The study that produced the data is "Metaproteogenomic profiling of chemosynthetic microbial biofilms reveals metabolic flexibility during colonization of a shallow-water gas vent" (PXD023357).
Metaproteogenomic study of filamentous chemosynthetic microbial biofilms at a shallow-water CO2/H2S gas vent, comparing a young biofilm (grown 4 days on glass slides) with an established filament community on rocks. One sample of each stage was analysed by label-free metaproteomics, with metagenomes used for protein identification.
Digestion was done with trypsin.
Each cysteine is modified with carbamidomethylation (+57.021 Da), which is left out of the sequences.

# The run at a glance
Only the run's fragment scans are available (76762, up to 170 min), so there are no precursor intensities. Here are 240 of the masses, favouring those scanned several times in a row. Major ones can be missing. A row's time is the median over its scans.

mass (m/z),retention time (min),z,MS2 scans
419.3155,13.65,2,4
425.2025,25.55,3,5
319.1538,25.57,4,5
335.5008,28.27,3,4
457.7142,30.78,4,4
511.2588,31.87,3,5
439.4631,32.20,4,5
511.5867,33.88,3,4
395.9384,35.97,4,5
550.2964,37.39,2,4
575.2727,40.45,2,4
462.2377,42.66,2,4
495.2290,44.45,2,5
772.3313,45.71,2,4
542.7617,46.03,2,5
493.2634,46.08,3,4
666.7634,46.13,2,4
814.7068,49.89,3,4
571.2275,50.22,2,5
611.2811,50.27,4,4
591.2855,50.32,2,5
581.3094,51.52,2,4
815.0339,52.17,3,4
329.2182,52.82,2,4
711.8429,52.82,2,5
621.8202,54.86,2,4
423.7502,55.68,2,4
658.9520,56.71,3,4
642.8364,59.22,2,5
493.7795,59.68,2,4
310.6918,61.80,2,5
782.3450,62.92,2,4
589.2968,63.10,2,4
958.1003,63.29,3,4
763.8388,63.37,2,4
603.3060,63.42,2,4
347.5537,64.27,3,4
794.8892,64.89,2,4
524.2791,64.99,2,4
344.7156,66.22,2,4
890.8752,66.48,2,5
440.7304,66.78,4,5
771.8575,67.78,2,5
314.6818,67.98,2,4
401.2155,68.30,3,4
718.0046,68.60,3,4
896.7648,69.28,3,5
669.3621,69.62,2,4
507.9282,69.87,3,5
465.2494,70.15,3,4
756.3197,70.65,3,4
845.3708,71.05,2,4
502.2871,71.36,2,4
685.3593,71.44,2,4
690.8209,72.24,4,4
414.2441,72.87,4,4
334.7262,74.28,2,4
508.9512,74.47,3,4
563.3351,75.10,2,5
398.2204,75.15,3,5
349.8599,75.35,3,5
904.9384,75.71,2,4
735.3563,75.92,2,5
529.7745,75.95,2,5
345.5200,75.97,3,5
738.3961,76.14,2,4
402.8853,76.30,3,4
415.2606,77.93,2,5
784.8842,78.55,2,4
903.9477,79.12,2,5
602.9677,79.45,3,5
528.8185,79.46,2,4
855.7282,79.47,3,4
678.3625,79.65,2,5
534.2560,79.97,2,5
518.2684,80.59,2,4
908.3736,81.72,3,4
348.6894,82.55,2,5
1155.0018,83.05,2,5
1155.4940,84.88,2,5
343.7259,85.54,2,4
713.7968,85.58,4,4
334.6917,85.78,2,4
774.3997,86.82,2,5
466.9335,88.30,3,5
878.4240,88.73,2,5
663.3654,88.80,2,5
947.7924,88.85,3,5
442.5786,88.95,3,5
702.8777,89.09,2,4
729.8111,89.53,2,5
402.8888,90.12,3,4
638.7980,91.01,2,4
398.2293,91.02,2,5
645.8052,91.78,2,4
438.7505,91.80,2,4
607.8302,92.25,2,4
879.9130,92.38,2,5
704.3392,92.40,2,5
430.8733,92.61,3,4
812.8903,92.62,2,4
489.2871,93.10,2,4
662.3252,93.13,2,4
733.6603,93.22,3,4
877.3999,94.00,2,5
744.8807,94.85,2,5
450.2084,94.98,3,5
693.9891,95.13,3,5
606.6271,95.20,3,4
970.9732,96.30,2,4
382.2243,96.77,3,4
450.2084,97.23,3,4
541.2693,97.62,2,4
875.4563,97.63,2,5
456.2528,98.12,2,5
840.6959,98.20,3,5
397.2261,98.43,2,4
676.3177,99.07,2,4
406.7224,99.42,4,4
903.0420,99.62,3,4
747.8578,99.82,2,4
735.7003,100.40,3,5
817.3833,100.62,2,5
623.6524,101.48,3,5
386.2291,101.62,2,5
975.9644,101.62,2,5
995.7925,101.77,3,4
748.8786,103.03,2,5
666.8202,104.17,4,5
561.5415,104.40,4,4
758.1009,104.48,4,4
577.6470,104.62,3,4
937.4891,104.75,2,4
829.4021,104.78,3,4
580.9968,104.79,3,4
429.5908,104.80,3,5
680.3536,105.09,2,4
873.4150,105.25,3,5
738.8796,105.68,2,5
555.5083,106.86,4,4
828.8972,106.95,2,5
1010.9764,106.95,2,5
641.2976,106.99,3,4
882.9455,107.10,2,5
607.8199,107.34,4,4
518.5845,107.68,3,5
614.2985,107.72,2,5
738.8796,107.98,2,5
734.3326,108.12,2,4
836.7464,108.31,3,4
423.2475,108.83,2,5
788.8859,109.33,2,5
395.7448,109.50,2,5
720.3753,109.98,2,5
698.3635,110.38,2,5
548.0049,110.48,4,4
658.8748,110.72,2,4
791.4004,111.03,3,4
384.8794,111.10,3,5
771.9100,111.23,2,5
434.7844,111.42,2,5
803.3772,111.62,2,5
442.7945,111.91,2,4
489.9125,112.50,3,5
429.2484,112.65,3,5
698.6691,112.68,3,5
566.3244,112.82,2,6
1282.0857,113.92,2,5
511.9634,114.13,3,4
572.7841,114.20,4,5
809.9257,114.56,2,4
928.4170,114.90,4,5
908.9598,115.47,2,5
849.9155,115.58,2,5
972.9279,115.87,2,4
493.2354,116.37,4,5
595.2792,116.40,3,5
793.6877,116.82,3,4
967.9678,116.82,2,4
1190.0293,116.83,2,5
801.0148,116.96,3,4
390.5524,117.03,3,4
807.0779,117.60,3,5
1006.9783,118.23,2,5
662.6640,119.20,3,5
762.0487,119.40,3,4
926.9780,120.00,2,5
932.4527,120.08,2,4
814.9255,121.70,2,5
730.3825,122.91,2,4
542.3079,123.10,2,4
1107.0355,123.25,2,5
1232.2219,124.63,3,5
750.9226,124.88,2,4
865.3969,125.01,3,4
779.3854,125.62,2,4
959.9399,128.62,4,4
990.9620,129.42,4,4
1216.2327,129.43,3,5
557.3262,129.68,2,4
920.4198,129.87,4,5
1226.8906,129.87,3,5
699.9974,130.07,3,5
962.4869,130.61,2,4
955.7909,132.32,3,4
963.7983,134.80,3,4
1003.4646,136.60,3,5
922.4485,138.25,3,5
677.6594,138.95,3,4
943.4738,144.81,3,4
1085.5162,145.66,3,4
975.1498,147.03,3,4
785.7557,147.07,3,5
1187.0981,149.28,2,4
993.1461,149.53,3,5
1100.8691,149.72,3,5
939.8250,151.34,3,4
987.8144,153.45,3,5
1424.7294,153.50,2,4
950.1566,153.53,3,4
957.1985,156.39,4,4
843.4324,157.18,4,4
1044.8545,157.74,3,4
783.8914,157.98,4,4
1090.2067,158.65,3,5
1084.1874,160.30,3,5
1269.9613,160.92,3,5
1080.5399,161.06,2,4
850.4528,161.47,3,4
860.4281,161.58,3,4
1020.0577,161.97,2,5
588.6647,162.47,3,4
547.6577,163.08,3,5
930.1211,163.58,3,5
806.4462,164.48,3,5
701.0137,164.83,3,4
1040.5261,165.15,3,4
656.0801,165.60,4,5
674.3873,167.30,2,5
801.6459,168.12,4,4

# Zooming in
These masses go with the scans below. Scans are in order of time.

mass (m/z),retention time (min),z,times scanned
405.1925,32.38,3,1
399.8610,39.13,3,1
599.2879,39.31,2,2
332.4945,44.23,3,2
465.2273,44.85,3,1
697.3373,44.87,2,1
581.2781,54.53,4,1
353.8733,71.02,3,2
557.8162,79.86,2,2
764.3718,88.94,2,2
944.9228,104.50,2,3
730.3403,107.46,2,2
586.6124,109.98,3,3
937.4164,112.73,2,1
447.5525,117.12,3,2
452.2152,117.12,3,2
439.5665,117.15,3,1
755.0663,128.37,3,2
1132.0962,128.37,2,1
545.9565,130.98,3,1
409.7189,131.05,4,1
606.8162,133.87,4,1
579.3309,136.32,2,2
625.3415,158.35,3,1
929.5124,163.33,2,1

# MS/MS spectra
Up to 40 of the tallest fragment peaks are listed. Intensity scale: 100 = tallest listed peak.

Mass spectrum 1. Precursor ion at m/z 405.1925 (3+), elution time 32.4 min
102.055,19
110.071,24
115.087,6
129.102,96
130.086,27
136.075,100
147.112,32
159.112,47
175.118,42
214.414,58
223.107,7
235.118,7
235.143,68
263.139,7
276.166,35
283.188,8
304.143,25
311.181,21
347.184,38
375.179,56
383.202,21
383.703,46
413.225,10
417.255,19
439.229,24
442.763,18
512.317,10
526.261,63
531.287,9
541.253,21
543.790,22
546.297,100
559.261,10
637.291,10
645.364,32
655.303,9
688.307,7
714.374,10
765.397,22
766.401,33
Peptide call: RM[+15.9949]APSESYTR
How sure: very high
Peak identities:
y1	175.118
y2	276.166
y3	439.229
y4	526.261
y5	655.303
b2	304.143
b3	375.179
b5	559.261
b6	688.307
y5-H2O	637.291
b3-CH4SO	311.181
b5-H2O	541.253
a3	347.184
imm. E	102.055
imm. Y	136.075

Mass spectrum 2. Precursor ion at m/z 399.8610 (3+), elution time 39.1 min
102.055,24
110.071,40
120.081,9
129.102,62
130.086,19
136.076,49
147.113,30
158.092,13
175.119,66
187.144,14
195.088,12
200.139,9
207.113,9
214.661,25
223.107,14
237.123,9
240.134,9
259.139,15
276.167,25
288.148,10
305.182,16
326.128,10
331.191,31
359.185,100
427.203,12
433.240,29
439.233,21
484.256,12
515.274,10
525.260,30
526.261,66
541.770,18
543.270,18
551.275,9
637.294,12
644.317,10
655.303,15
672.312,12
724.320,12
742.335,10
Compared with scan 1, the neutral mass is about 15.99 Da lighter. Recurring here: scan 1's y1, y2, y3, y4 and y5. Shifted by that mass: scan 1's b2 to 288.148, b3 to 359.185, b5 to 543.270, b6 to 672.312.
Peptide call: RMAPSESYTR
How sure: very high
Peak identities:
y1	175.119
y2	276.167
y3	439.233
y4	526.261
y5	655.303
y6	742.335
b2	288.148
b3	359.185
b5	543.270
b6	672.312
y1-NH3	158.092
y2-NH3	259.139
y5-H2O	637.294
y6-H2O	724.320
b5-H2O	525.260
a3	331.191
a5	515.274
a6	644.317
imm. E	102.055
imm. Y	136.076

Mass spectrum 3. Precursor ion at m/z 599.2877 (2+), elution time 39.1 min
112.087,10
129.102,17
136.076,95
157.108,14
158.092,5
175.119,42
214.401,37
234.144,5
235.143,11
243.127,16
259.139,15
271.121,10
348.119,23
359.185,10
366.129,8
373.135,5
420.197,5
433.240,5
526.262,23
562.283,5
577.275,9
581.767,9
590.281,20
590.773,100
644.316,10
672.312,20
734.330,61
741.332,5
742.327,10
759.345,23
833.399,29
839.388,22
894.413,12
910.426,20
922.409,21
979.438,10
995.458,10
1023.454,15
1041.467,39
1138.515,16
The same neutral mass as scan 2, at another charge and at about the same time. Shared peaks include scan 2's b3, b6, y1 and y4.
Peptide call: RMAPSESYTR
How sure: very high
Peak identities:
y1	175.119
y4	526.262
y7	839.388
y7^2	420.197
y8	910.426
y9	1041.467
b3	359.185
b6	672.312
b7	759.345
b8	922.409
b9	1023.454
y1-H2O	157.108
y1-NH3	158.092
y2-NH3	259.139
b2-NH3	271.121
b7-H2O	741.332
a6	644.316
a8	894.413
a9	995.458
precursor-H2O^2	590.281
precursor-NH3^2	590.773
imm. R-NH3	112.087
imm. Y	136.076

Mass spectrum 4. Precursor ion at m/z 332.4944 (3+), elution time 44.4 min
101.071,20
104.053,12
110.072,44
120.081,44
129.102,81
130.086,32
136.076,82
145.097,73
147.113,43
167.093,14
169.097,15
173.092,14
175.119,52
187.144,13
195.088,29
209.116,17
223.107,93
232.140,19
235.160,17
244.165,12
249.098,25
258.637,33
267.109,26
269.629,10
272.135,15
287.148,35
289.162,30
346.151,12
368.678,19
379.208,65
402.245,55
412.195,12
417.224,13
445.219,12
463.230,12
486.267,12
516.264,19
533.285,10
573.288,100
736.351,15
Peptide call: TASYGHFGR
How sure: very high
Peak identities:
y1	175.119
y2	232.140
y3	379.208
y4	516.264
y4^2	258.637
y5	573.288
y5^2	287.148
y6	736.351
y6^2	368.678
y7^2	412.195
b2	173.092
a2	145.097
internal-GH-CO	167.093
internal-GH	195.088
imm. H	110.072
imm. F	120.081
imm. Y	136.076

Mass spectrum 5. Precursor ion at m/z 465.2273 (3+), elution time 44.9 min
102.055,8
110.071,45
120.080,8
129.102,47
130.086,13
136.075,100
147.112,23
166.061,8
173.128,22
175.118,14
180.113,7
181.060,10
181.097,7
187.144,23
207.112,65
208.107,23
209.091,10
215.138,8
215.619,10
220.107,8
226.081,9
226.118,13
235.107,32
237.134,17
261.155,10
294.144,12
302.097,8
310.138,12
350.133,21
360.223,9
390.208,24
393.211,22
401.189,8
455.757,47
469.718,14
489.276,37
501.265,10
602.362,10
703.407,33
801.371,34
Peptide call: ENLVHPNDDVNK
How sure: high
Peak identities:
y1	147.112
y2	261.155
y3	360.223
y7	801.371
y7^2	401.189
y8^2	469.718
y1-H2O	129.102
y1-NH3	130.086
b2-H2O	226.081
a1	102.055
imm. H	110.071

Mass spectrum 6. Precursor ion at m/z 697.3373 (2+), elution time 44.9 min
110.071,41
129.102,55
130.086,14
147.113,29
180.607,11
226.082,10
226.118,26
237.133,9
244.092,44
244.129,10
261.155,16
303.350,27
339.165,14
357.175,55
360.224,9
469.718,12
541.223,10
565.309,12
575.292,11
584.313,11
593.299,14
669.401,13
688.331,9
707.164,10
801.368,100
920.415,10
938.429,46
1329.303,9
Same neutral mass as scan 5, in a different charge state and at about the same time. The peaks in common include that scan's y1, y2, y3, y7 and y8^2.
Peptide call: ENLVHPNDDVNK
How sure: very high
Peak identities:
y1	147.113
y2	261.155
y3	360.224
y7	801.368
y8	938.429
y8^2	469.718
b2	244.092
b3	357.175
b5	593.299
y1-H2O	129.102
y1-NH3	130.086
y2-NH3	244.129
y8-H2O	920.415
b2-H2O	226.082
b3-H2O	339.165
b5-H2O	575.292
a5	565.309
precursor-H2O^2	688.331
internal-VH	237.133
internal-PNDDV	541.223
imm. H	110.071

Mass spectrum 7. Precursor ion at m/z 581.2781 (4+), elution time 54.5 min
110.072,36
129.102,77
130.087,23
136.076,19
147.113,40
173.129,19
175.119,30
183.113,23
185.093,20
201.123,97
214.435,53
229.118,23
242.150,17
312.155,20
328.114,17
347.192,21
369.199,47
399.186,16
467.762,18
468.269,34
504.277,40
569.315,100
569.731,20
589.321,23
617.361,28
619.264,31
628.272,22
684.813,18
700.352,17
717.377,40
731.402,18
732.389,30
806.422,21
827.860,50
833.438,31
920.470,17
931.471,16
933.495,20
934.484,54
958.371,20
Peptide call: REDM[+15.9949]TDGHPTVIGNDVTVGHR
How sure: high
Peak identities:
y1	175.119
y3	369.199
y4	468.269
y5	569.315
b8	958.371
b11^2	628.272
b12^2	684.813
b15^2	827.860
b10-H2O^2	569.731
b11-H2O^2	619.264
imm. H	110.072

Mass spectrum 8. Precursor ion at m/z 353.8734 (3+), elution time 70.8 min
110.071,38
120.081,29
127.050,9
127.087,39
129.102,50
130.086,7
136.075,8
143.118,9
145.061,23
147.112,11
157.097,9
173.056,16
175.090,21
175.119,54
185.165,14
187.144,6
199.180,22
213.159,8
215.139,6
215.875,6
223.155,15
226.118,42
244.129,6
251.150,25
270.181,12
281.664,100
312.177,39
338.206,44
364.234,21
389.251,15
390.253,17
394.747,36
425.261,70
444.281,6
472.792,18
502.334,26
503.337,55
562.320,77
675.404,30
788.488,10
Peptide call: N[+0.9840]GVLLHIHR
How sure: very high
Peak identities:
y1	175.119
y2	312.177
y3	425.261
y4	562.320
y4^2	281.664
y5	675.404
y5^2	338.206
y6	788.488
y6^2	394.747
y7^2	444.281
y8^2	472.792
b2	173.056
a2	145.061
a3	244.129
internal-GV-CO	129.102
internal-GV	157.097
internal-VL-CO	185.165
internal-VL	213.159
internal-LH-CO	223.155
internal-LH	251.150
internal-GVL	270.181
internal-LLH	364.234
imm. H	110.071

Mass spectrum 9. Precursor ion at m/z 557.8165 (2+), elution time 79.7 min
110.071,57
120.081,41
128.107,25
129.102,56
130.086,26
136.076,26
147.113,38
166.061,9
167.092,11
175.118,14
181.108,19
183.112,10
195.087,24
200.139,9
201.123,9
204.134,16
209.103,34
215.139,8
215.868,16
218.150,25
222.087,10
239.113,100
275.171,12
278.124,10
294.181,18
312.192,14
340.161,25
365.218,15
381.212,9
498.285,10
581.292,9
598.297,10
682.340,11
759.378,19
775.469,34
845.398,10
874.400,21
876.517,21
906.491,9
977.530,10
Peptide call: THTPLTVFAK
How sure: very high
Peak identities:
y1	147.113
y2	218.150
y3	365.218
y7	775.469
y8	876.517
b2	239.113
b3	340.161
y1-H2O	129.102
y1-NH3	130.086
y2-H2O	200.139
y2-NH3	201.123
y9-H2O^2	498.285
internal-LT	215.139
internal-TPL-H2O	294.181
internal-TPL	312.192
imm. H	110.071
imm. F	120.081

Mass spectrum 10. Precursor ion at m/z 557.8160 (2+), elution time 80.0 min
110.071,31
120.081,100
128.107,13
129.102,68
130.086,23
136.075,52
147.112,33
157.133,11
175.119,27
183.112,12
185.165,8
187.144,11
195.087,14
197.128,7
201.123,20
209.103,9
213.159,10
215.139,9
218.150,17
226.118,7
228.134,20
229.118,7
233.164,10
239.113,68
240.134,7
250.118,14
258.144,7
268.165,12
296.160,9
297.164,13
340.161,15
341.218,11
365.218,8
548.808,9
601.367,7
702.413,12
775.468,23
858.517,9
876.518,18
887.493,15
The same precursor as scan 9 and at about the same time. Recurring here: that scan's b2, b3, y1, y2, y3, y7 and y8.
Peptide call: THTPLTVFAK
How sure: very high
Peak identities:
y1	147.112
y2	218.150
y3	365.218
y7	775.468
y8	876.518
b2	239.113
b3	340.161
y1-H2O	129.102
y1-NH3	130.086
y2-NH3	201.123
precursor-H2O^2	548.808
internal-LT-CO	187.144
internal-LT-H2O	197.128
internal-LT	215.139
imm. H	110.071
imm. F	120.081

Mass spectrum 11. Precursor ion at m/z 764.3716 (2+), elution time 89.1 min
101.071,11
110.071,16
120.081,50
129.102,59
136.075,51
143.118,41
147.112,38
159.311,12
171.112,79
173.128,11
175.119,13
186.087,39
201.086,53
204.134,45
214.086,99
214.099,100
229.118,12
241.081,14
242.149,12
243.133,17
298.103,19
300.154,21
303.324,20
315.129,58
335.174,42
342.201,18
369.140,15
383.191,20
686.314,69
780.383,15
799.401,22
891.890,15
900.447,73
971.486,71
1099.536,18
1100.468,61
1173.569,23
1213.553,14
Peptide call: VAEEQATLATYM[+15.9949]GK
How sure: very high
Peak identities:
y1	147.112
y2	204.134
y6	686.314
y7	799.401
y8	900.447
y9	971.486
y10	1099.536
b2	171.112
b3	300.154
y1-H2O	129.102
a2	143.118
imm. Q	101.071
imm. Y	136.075

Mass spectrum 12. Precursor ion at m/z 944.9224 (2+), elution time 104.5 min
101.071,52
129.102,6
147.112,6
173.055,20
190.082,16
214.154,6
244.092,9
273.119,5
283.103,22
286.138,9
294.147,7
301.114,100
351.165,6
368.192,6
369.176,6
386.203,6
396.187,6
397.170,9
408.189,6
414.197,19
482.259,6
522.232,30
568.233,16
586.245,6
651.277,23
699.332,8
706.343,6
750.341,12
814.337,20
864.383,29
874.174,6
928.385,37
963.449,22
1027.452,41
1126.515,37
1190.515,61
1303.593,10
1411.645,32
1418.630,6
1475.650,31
Peptide call: GDQIGDIYVNYENNM[+15.9949]K
How sure: very high
Peak identities:
y1	147.112
y2	294.147
y3	408.189
y4	522.232
y5	651.277
y6	814.337
y7	928.385
y8	1027.452
y9	1190.515
y10	1303.593
y11	1418.630
y12	1475.650
b2	173.055
b3	301.114
b4	414.197
b6	586.245
b7	699.332
y1-H2O	129.102
y6-CH4SO	750.341
y7-CH4SO	864.383
y8-CH4SO	963.449
y9-CH4SO	1126.515
y12-CH4SO	1411.645
b3-H2O	283.103
b4-H2O	396.187
b4-NH3	397.170
b6-H2O	568.233
a3	273.119
a4	386.203
internal-DQ	244.092
internal-IGD	286.138
imm. Q	101.071

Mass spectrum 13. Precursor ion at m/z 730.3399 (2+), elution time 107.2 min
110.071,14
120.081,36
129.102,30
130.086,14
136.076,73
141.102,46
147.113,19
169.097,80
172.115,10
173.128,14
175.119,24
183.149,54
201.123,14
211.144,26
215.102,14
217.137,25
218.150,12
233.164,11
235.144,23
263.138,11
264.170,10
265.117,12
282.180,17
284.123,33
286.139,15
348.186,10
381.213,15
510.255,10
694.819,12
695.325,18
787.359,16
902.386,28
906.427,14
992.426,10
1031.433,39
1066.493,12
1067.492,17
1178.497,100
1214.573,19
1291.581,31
Peptide call: APIFEDYNEYAK
How sure: very high
Peak identities:
y1	147.113
y2	218.150
y3	381.213
y4	510.255
y6	787.359
y7	902.386
y8	1031.433
y9	1178.497
y10	1291.581
y11^2	694.819
b2	169.097
b3	282.180
y1-H2O	129.102
y1-NH3	130.086
y2-NH3	201.123
b3-H2O	264.170
a2	141.102
internal-PI-CO	183.149
internal-PI	211.144
imm. F	120.081
imm. Y	136.076
y11^2 isotope	695.325

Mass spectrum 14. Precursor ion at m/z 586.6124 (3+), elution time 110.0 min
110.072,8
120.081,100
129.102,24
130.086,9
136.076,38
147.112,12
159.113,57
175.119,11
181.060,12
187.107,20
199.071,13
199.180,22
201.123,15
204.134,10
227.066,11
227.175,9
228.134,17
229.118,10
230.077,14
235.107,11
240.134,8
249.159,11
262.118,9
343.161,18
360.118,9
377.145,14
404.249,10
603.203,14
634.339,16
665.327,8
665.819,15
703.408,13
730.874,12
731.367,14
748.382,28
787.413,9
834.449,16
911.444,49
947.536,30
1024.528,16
Peptide call: EDFNDLIYNTEKEK
How sure: high
Peak identities:
y1	147.112
y3	404.249
y5	634.339
y6	748.382
y7	911.444
y8	1024.528
y1-H2O	129.102
y1-NH3	130.086
b2-H2O	227.066
b5-H2O	603.203
internal-LI-CO	199.180
internal-DL-CO	201.123
internal-LI	227.175
internal-DL	229.118
internal-ND	230.077
internal-FN	262.118
internal-NDL	343.161
internal-DFN	377.145
imm. F	120.081
imm. Y	136.076

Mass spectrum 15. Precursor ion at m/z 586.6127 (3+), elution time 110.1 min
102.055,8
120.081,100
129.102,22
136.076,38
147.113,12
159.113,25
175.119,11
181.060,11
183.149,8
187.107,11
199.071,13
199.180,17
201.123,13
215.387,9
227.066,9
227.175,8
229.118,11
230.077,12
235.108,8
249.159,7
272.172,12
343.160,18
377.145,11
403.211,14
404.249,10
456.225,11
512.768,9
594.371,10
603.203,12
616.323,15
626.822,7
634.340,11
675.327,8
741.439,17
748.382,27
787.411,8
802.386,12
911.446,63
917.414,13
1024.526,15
The same precursor as scan 14 and at about the same time. Recurring here: scan 14's y1, y3, y5, y6, y7 and y8.
Peptide call: EDFNDLIYNTEKEK
How sure: very high
Peak identities:
y1	147.113
y3	404.249
y5	634.340
y6	748.382
y7	911.446
y7^2	456.225
y8	1024.526
y8^2	512.768
y10^2	626.822
y1-H2O	129.102
y5-H2O	616.323
y11-NH3^2	675.327
b2-H2O	227.066
b5-H2O	603.203
a1	102.055
internal-LI-CO	199.180
internal-DL-CO	201.123
internal-LI	227.175
internal-DL	229.118
internal-ND	230.077
internal-NDL	343.160
internal-DFN	377.145
imm. F	120.081
imm. Y	136.076

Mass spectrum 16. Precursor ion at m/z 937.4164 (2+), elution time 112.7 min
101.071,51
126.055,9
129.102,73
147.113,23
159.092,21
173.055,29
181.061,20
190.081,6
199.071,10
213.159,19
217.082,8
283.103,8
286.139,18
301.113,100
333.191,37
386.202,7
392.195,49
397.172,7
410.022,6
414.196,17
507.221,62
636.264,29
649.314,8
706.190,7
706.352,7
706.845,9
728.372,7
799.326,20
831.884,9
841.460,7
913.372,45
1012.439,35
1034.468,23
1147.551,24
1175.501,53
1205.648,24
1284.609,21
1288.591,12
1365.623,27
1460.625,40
Compared with scan 12, this peptide measures about 15.01 Da lighter. Recurring here: scan 12's b2, b3, b4 and y1. Moved by the same mass: that scan's y4 to 507.221, y5 to 636.264, y6 to 799.326, y7 to 913.372, y8 to 1012.439.
Peptide call: GDQIGDIYVNYEN[+0.9840]NMK
How sure: very high
Peak identities:
y1	147.113
y3	392.195
y4	507.221
y5	636.264
y6	799.326
y7	913.372
y8	1012.439
y9	1175.501
y10	1288.591
y12	1460.625
b2	173.055
b3	301.113
b4	414.196
y1-H2O	129.102
b3-H2O	283.103
b4-NH3	397.172
a4	386.202
internal-IGD	286.139
imm. Q	101.071

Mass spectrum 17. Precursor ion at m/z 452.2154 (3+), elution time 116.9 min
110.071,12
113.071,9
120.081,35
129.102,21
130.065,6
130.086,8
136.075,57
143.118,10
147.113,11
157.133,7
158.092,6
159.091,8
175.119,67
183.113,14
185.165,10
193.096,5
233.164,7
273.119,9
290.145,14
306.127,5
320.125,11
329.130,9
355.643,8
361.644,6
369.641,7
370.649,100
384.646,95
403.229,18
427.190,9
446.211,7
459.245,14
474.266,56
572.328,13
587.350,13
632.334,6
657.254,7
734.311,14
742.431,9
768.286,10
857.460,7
Peptide call: SGPYVPEIAIDR plus a calcium ion in place of two protons (+37.947 Da), site not determined
How sure: low
Peak identities:
y1	175.119
y2	290.145
y3	403.229
y4	474.266
y5	587.350
b7	768.286
y1-NH3	158.092
y2-NH3	273.119
precursor-H2O^3	446.211
imm. Y	136.075

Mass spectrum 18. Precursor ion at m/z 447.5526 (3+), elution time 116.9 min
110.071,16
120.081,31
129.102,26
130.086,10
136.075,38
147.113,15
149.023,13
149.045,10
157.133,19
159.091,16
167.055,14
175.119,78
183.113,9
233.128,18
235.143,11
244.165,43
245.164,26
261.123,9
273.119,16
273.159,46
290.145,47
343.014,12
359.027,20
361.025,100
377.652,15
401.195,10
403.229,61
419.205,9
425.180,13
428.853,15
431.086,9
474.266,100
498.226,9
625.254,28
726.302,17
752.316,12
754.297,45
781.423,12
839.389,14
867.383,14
Peptide call: SGPYVPEIAIDR and an aluminium ion in place of three protons (+23.958 Da), position not fixed by the fragments
How sure: high
Peak identities:
y1	175.119
y2	290.145
y3	403.229
y4	474.266
y7^2	419.205
b7	754.297
b8	867.383
y2-NH3	273.119
a7	726.302
a8	839.389
imm. Y	136.075

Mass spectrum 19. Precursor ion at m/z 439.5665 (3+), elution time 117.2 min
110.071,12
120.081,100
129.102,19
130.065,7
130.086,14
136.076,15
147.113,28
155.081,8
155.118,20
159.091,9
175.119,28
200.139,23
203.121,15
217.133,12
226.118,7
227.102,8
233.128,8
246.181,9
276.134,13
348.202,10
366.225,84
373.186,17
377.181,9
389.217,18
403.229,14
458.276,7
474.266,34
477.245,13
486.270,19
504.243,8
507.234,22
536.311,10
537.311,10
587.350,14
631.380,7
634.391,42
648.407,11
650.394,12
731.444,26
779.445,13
Against scan 18, the neutral mass is about 23.96 Da lighter. Shared peaks include that scan's y1, y3 and y4.
Peptide call: SGPYVPEIAIDR
How sure: high
Peak identities:
y1	175.119
y3	403.229
y4	474.266
y5	587.350
b5	504.243
imm. Y	136.076

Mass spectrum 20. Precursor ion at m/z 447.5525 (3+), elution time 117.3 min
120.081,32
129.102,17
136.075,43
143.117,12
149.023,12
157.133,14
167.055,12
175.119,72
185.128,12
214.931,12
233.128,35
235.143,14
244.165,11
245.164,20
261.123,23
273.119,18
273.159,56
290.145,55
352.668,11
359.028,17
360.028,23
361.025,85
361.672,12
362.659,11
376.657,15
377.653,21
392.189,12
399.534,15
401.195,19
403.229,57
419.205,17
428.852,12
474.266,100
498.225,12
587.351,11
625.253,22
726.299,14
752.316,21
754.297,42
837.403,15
Same precursor as scan 18 and at about the same time. Shared peaks include that scan's b7, y1, y2, y3, y4 and y7^2.
Peptide call: SGPYVPEIAIDR with an aluminium ion in place of three protons (+23.958 Da); the site is not settled
How sure: high
Peak identities:
y1	175.119
y2	290.145
y3	403.229
y4	474.266
y5	587.351
y7	837.403
y7^2	419.205
y10^3	399.534
b7	754.297
y2-NH3	273.119
y6-H2O^2	361.672
a7	726.299
internal-IA-CO	157.133
internal-IA	185.128
internal-PY-CO	233.128
internal-PY	261.123
imm. Y	136.075

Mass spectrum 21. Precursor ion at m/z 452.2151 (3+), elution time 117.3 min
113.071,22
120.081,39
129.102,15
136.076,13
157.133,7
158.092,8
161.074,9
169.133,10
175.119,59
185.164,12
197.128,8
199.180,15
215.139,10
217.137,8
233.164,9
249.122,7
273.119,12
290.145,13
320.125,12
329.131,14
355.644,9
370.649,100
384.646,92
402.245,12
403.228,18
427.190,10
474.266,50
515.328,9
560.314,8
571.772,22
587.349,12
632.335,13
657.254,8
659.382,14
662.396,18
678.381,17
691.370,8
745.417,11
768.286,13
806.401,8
Peptide call: SGPYVPEIAIDR plus a calcium ion in place of two protons (+37.947 Da), site not determined
How sure: low
Peak identities:
y1	175.119
y2	290.145
y3	403.228
y4	474.266
y5	587.349
b7	768.286
y1-NH3	158.092
y2-NH3	273.119
imm. Y	136.076

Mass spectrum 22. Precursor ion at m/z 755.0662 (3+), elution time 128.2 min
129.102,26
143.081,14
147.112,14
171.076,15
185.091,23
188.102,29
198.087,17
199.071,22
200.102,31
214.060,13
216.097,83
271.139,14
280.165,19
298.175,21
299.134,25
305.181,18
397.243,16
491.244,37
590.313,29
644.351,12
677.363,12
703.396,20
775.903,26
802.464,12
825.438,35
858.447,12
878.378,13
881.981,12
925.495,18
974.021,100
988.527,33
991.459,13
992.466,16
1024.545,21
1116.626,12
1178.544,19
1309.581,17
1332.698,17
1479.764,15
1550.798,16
Peptide call: NTTPSIVAFTDKGEVLVGESAK
How sure: low
Competing matches: NTTPSIVAFTDKGEVIVGESAK (low)
These differ only by I and L, which have the same mass.
Peak identities under the best match:
y1	147.112
y3	305.181
y5	491.244
y6	590.313
y7	703.396
y8	802.464
y10	988.527
y11	1116.626
y14	1479.764
y15	1550.798
y15^2	775.903
y16^2	825.438
y17^2	881.981
y18^2	925.495
y19^2	974.021
y20^2	1024.545
b2	216.097
y1-H2O	129.102
b2-H2O	198.087
b2-NH3	199.071
b3-H2O	299.134
a2	188.102
internal-PS	185.091
internal-PSI-H2O	280.165
internal-PSI	298.175
internal-PSIV	397.243

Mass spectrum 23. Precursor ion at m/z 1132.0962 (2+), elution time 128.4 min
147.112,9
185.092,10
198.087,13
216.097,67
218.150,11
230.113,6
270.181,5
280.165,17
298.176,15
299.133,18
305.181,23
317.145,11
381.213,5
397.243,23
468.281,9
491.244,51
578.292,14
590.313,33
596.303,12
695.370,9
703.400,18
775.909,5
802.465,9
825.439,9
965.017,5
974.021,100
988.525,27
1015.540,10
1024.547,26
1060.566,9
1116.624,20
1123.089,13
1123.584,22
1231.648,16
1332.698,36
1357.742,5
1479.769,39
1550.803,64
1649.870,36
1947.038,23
Peptide call: NTTPSIVAFTDKGEVLVGESAK
How sure: low
Competing matches: NTTPSIVAFTDKGEVIVGESAK (low)
These differ only by I and L, which have the same mass.
Peak identities under the best match:
y1	147.112
y2	218.150
y3	305.181
y5	491.244
y6	590.313
y7	703.400
y8	802.465
y10	988.525
y11	1116.624
y12	1231.648
y14	1479.769
y15	1550.803
y15^2	775.909
y16	1649.870
y16^2	825.439
y19	1947.038
y19^2	974.021
y20^2	1024.547
b2	216.097
b3	317.145
y19-H2O^2	965.017
y20-H2O^2	1015.540
b2-H2O	198.087
b3-H2O	299.133
b6-H2O	596.303
b7-H2O	695.370
precursor-H2O^2	1123.089
precursor-NH3^2	1123.584
internal-PS	185.092
internal-LVG	270.181
internal-PSI-H2O	280.165
internal-PSI	298.176
internal-PSIV	397.243
internal-PSIVA	468.281

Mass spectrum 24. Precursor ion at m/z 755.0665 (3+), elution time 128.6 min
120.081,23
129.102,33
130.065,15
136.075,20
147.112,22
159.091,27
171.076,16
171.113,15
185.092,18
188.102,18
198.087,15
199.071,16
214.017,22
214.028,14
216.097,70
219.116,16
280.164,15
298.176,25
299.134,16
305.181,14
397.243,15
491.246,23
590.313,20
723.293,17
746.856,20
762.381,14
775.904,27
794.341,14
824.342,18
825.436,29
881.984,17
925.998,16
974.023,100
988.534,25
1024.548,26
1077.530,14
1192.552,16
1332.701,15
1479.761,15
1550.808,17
Peptide call: NTTPSIVAFTDKGEVLVGESAK
How sure: low
Competing matches: NTTPSIVAFTDKGEVIVGESAK (low)
These differ only by I and L, which have the same mass.
Peak identities under the best match:
y1	147.112
y3	305.181
y5	491.246
y6	590.313
y10	988.534
y14	1479.761
y15	1550.808
y15^2	775.904
y16^2	825.436
y17^2	881.984
y19^2	974.023
y20^2	1024.548
b2	216.097
y1-H2O	129.102
b2-H2O	198.087
b2-NH3	199.071
b3-H2O	299.134
a2	188.102
internal-VA	171.113
internal-PS	185.092
internal-PSI-H2O	280.164
internal-PSI	298.176
internal-PSIV	397.243
imm. F	120.081

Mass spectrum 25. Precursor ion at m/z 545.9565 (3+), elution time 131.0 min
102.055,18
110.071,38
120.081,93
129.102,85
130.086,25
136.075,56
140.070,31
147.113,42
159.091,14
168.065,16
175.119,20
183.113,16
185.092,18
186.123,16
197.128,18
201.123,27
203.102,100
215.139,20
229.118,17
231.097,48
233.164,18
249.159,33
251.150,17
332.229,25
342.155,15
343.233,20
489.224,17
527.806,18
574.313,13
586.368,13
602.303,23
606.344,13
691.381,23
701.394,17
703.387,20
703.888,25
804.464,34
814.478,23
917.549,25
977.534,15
Peptide call: TQ[+0.9840]FGFHLIMLDGKK
How sure: very high
Peak identities:
y1	147.113
y3	332.229
y6	691.381
y7	804.464
y8	917.549
y9^2	527.806
y12^2	703.387
b2	231.097
y1-H2O	129.102
y1-NH3	130.086
a2	203.102
internal-GK	186.123
internal-LD-CO	201.123
internal-LD	229.118
internal-HL	251.150
internal-GFH	342.155
internal-FGFH	489.224
imm. H	110.071
imm. F	120.081
y12^2 isotope	703.888

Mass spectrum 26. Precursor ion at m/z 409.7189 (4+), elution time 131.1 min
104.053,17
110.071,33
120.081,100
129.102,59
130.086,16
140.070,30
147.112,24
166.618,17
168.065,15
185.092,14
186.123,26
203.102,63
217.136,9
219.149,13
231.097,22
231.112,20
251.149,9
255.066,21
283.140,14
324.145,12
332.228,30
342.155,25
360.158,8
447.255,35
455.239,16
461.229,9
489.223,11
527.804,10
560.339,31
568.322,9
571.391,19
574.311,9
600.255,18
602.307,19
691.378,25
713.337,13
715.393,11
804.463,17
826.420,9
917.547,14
Same neutral mass as scan 25, in a different charge state and at about the same time. Recurring here: scan 25's b2, y1, y3, y6, y7, y8 and y9^2.
Peptide call: TQ[+0.9840]FGFHLIMLDGKK
How sure: very high
Peak identities:
y1	147.112
y3	332.228
y3^2	166.618
y4	447.255
y5	560.339
y6	691.378
y7	804.463
y8	917.547
y9^2	527.804
b2	231.097
b6^2	360.158
y1-H2O	129.102
y1-NH3	130.086
a2	203.102
internal-GK	186.123
internal-HL	251.149
internal-GFH	342.155
internal-GFHL	455.239
internal-FGFH	489.223
imm. M	104.053
imm. H	110.071
imm. F	120.081

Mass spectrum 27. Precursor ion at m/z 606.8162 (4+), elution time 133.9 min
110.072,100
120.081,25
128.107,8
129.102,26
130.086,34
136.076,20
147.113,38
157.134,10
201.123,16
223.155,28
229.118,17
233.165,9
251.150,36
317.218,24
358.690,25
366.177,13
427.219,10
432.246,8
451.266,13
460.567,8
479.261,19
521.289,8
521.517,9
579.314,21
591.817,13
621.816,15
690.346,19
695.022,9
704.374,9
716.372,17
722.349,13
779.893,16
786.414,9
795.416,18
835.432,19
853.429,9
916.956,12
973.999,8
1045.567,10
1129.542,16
Peptide call: IDIHINEPLHLFEHHFDGIK
How sure: low
Competing matches: IDLHINEPLHLFEHHFDGIK (low)
These differ only by I and L, which have the same mass.
Peak identities under the best match:
y1	147.113
y3	317.218
y4	432.246
y5	579.314
y6	716.372
y6^2	358.690
y7	853.429
y7^2	427.219
y9	1129.542
y10^2	621.816
y11^2	690.346
y11^3	460.567
y13^2	795.416
y15^2	916.956
y17^3	695.022
y17^4	521.517
b2	229.118
b4	479.261
b7	835.432
b9	1045.567
b10^2	591.817
b13^2	786.414
b18^3	722.349
y1-H2O	129.102
y1-NH3	130.086
a2	201.123
a4	451.266
internal-IH-CO	223.155
internal-IH	251.150
internal-DIH	366.177
imm. H	110.072
imm. F	120.081

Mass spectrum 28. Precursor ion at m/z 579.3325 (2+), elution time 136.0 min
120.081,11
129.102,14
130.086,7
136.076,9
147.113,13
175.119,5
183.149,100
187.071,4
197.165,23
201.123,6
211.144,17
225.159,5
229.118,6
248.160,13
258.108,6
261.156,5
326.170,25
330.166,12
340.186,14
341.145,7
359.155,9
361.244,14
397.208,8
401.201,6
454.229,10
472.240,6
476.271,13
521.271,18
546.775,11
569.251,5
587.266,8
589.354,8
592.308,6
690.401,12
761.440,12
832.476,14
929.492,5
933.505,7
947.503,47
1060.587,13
Peptide call: [+26.0157]-VVDLLAPYNK
How sure: high
Peak identities:
y1	147.113
y2	261.156
y4	521.271
y5	592.308
y8	933.505
b2	225.159
b3	340.186
y1-H2O	129.102
y1-NH3	130.086
a2	197.165
imm. Y	136.076

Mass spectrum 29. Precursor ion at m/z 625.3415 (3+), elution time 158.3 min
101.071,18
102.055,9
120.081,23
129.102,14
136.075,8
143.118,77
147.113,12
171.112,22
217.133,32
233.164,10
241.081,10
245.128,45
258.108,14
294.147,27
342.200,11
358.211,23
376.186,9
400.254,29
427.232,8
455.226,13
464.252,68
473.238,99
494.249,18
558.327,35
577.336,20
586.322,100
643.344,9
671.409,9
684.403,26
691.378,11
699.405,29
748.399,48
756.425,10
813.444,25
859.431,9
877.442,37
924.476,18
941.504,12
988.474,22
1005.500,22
Peptide call: GLPFLDLIQEGNIGLM[+15.9949]K
How sure: very high
Peak identities:
y1	147.113
y2	294.147
y4	464.252
y5	577.336
y6	691.378
y7	748.399
y8	877.442
y9	1005.500
b2	171.112
b6	643.344
b7	756.425
y1-H2O	129.102
y4-CH4SO	400.254
y7-CH4SO	684.403
y8-CH4SO	813.444
y8-H2O	859.431
y9-CH4SO	941.504
y9-NH3	988.474
y9-H2O^2	494.249
a2	143.118
internal-PF-CO	217.133
internal-PF	245.128
internal-QE	258.108
internal-LDL	342.200
internal-LPF	358.211
internal-FLD	376.186
internal-PFLD	473.238
internal-PFLDL	586.322
internal-PFLDLI	699.405
imm. Q	101.071
imm. E	102.055
imm. F	120.081

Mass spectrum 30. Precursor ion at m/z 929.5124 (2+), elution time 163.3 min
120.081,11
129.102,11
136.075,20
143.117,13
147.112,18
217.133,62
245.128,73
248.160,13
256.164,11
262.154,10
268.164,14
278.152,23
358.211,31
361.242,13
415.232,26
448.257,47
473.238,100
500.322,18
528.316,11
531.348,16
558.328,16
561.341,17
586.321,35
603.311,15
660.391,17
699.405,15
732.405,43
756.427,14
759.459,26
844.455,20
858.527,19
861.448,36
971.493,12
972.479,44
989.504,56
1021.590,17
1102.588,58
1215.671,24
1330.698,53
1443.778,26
Relative to scan 29, the neutral mass is about 15.99 Da lighter. The peaks in common include scan 29's b7 and y1. Moved by the same mass: scan 29's y2 to 278.152, y4 to 448.257, y5 to 561.341, y7 to 732.405, y8 to 861.448.
Peptide call: GLPFLDLIQEGNIGLMK
How sure: very high
Peak identities:
y1	147.112
y2	278.152
y4	448.257
y5	561.341
y7	732.405
y8	861.448
y9	989.504
y10	1102.588
y11	1215.671
y12	1330.698
y13	1443.778
y15^2	844.455
b3	268.164
b4	415.232
b5	528.316
b7	756.427
y1-H2O	129.102
y9-H2O	971.493
y9-NH3	972.479
a2	143.117
a5	500.322
internal-PF-CO	217.133
internal-PF	245.128
internal-LPF	358.211
internal-PFLD	473.238
internal-PFLDL	586.321
internal-PFLDLI	699.405
imm. F	120.081

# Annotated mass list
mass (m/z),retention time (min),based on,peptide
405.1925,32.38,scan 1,RM[+15.9949]APSESYTR
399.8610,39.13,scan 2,RMAPSESYTR
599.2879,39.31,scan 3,RMAPSESYTR
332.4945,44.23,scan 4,TASYGHFGR
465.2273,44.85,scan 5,ENLVHPNDDVNK
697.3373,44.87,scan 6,ENLVHPNDDVNK
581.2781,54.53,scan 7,REDM[+15.9949]TDGHPTVIGNDVTVGHR
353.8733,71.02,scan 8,N[+0.9840]GVLLHIHR
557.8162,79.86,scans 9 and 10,THTPLTVFAK
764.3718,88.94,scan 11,VAEEQATLATYM[+15.9949]GK
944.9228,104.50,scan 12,GDQIGDIYVNYENNM[+15.9949]K
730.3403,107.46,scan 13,APIFEDYNEYAK
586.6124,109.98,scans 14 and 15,EDFNDLIYNTEKEK
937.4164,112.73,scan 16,GDQIGDIYVNYEN[+0.9840]NMK
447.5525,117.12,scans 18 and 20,"SGPYVPEIAIDR plus an aluminium ion in place of three protons (+23.958 Da), site not determined"
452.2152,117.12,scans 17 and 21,"SGPYVPEIAIDR and a calcium ion in place of two protons (+37.947 Da), position not fixed by the fragments (only a guess)"
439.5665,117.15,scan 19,SGPYVPEIAIDR
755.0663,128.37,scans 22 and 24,NTTPSIVAFTDKGEVLVGESAK (I or L uncertain)
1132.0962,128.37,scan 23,NTTPSIVAFTDKGEVLVGESAK (I or L uncertain)
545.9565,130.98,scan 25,TQ[+0.9840]FGFHLIMLDGKK
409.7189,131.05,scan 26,TQ[+0.9840]FGFHLIMLDGKK
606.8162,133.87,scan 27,IDIHINEPLHLFEHHFDGIK (I or L uncertain)
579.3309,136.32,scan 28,[+26.0157]-VVDLLAPYNK
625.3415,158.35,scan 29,GLPFLDLIQEGNIGLM[+15.9949]K
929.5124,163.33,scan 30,GLPFLDLIQEGNIGLMK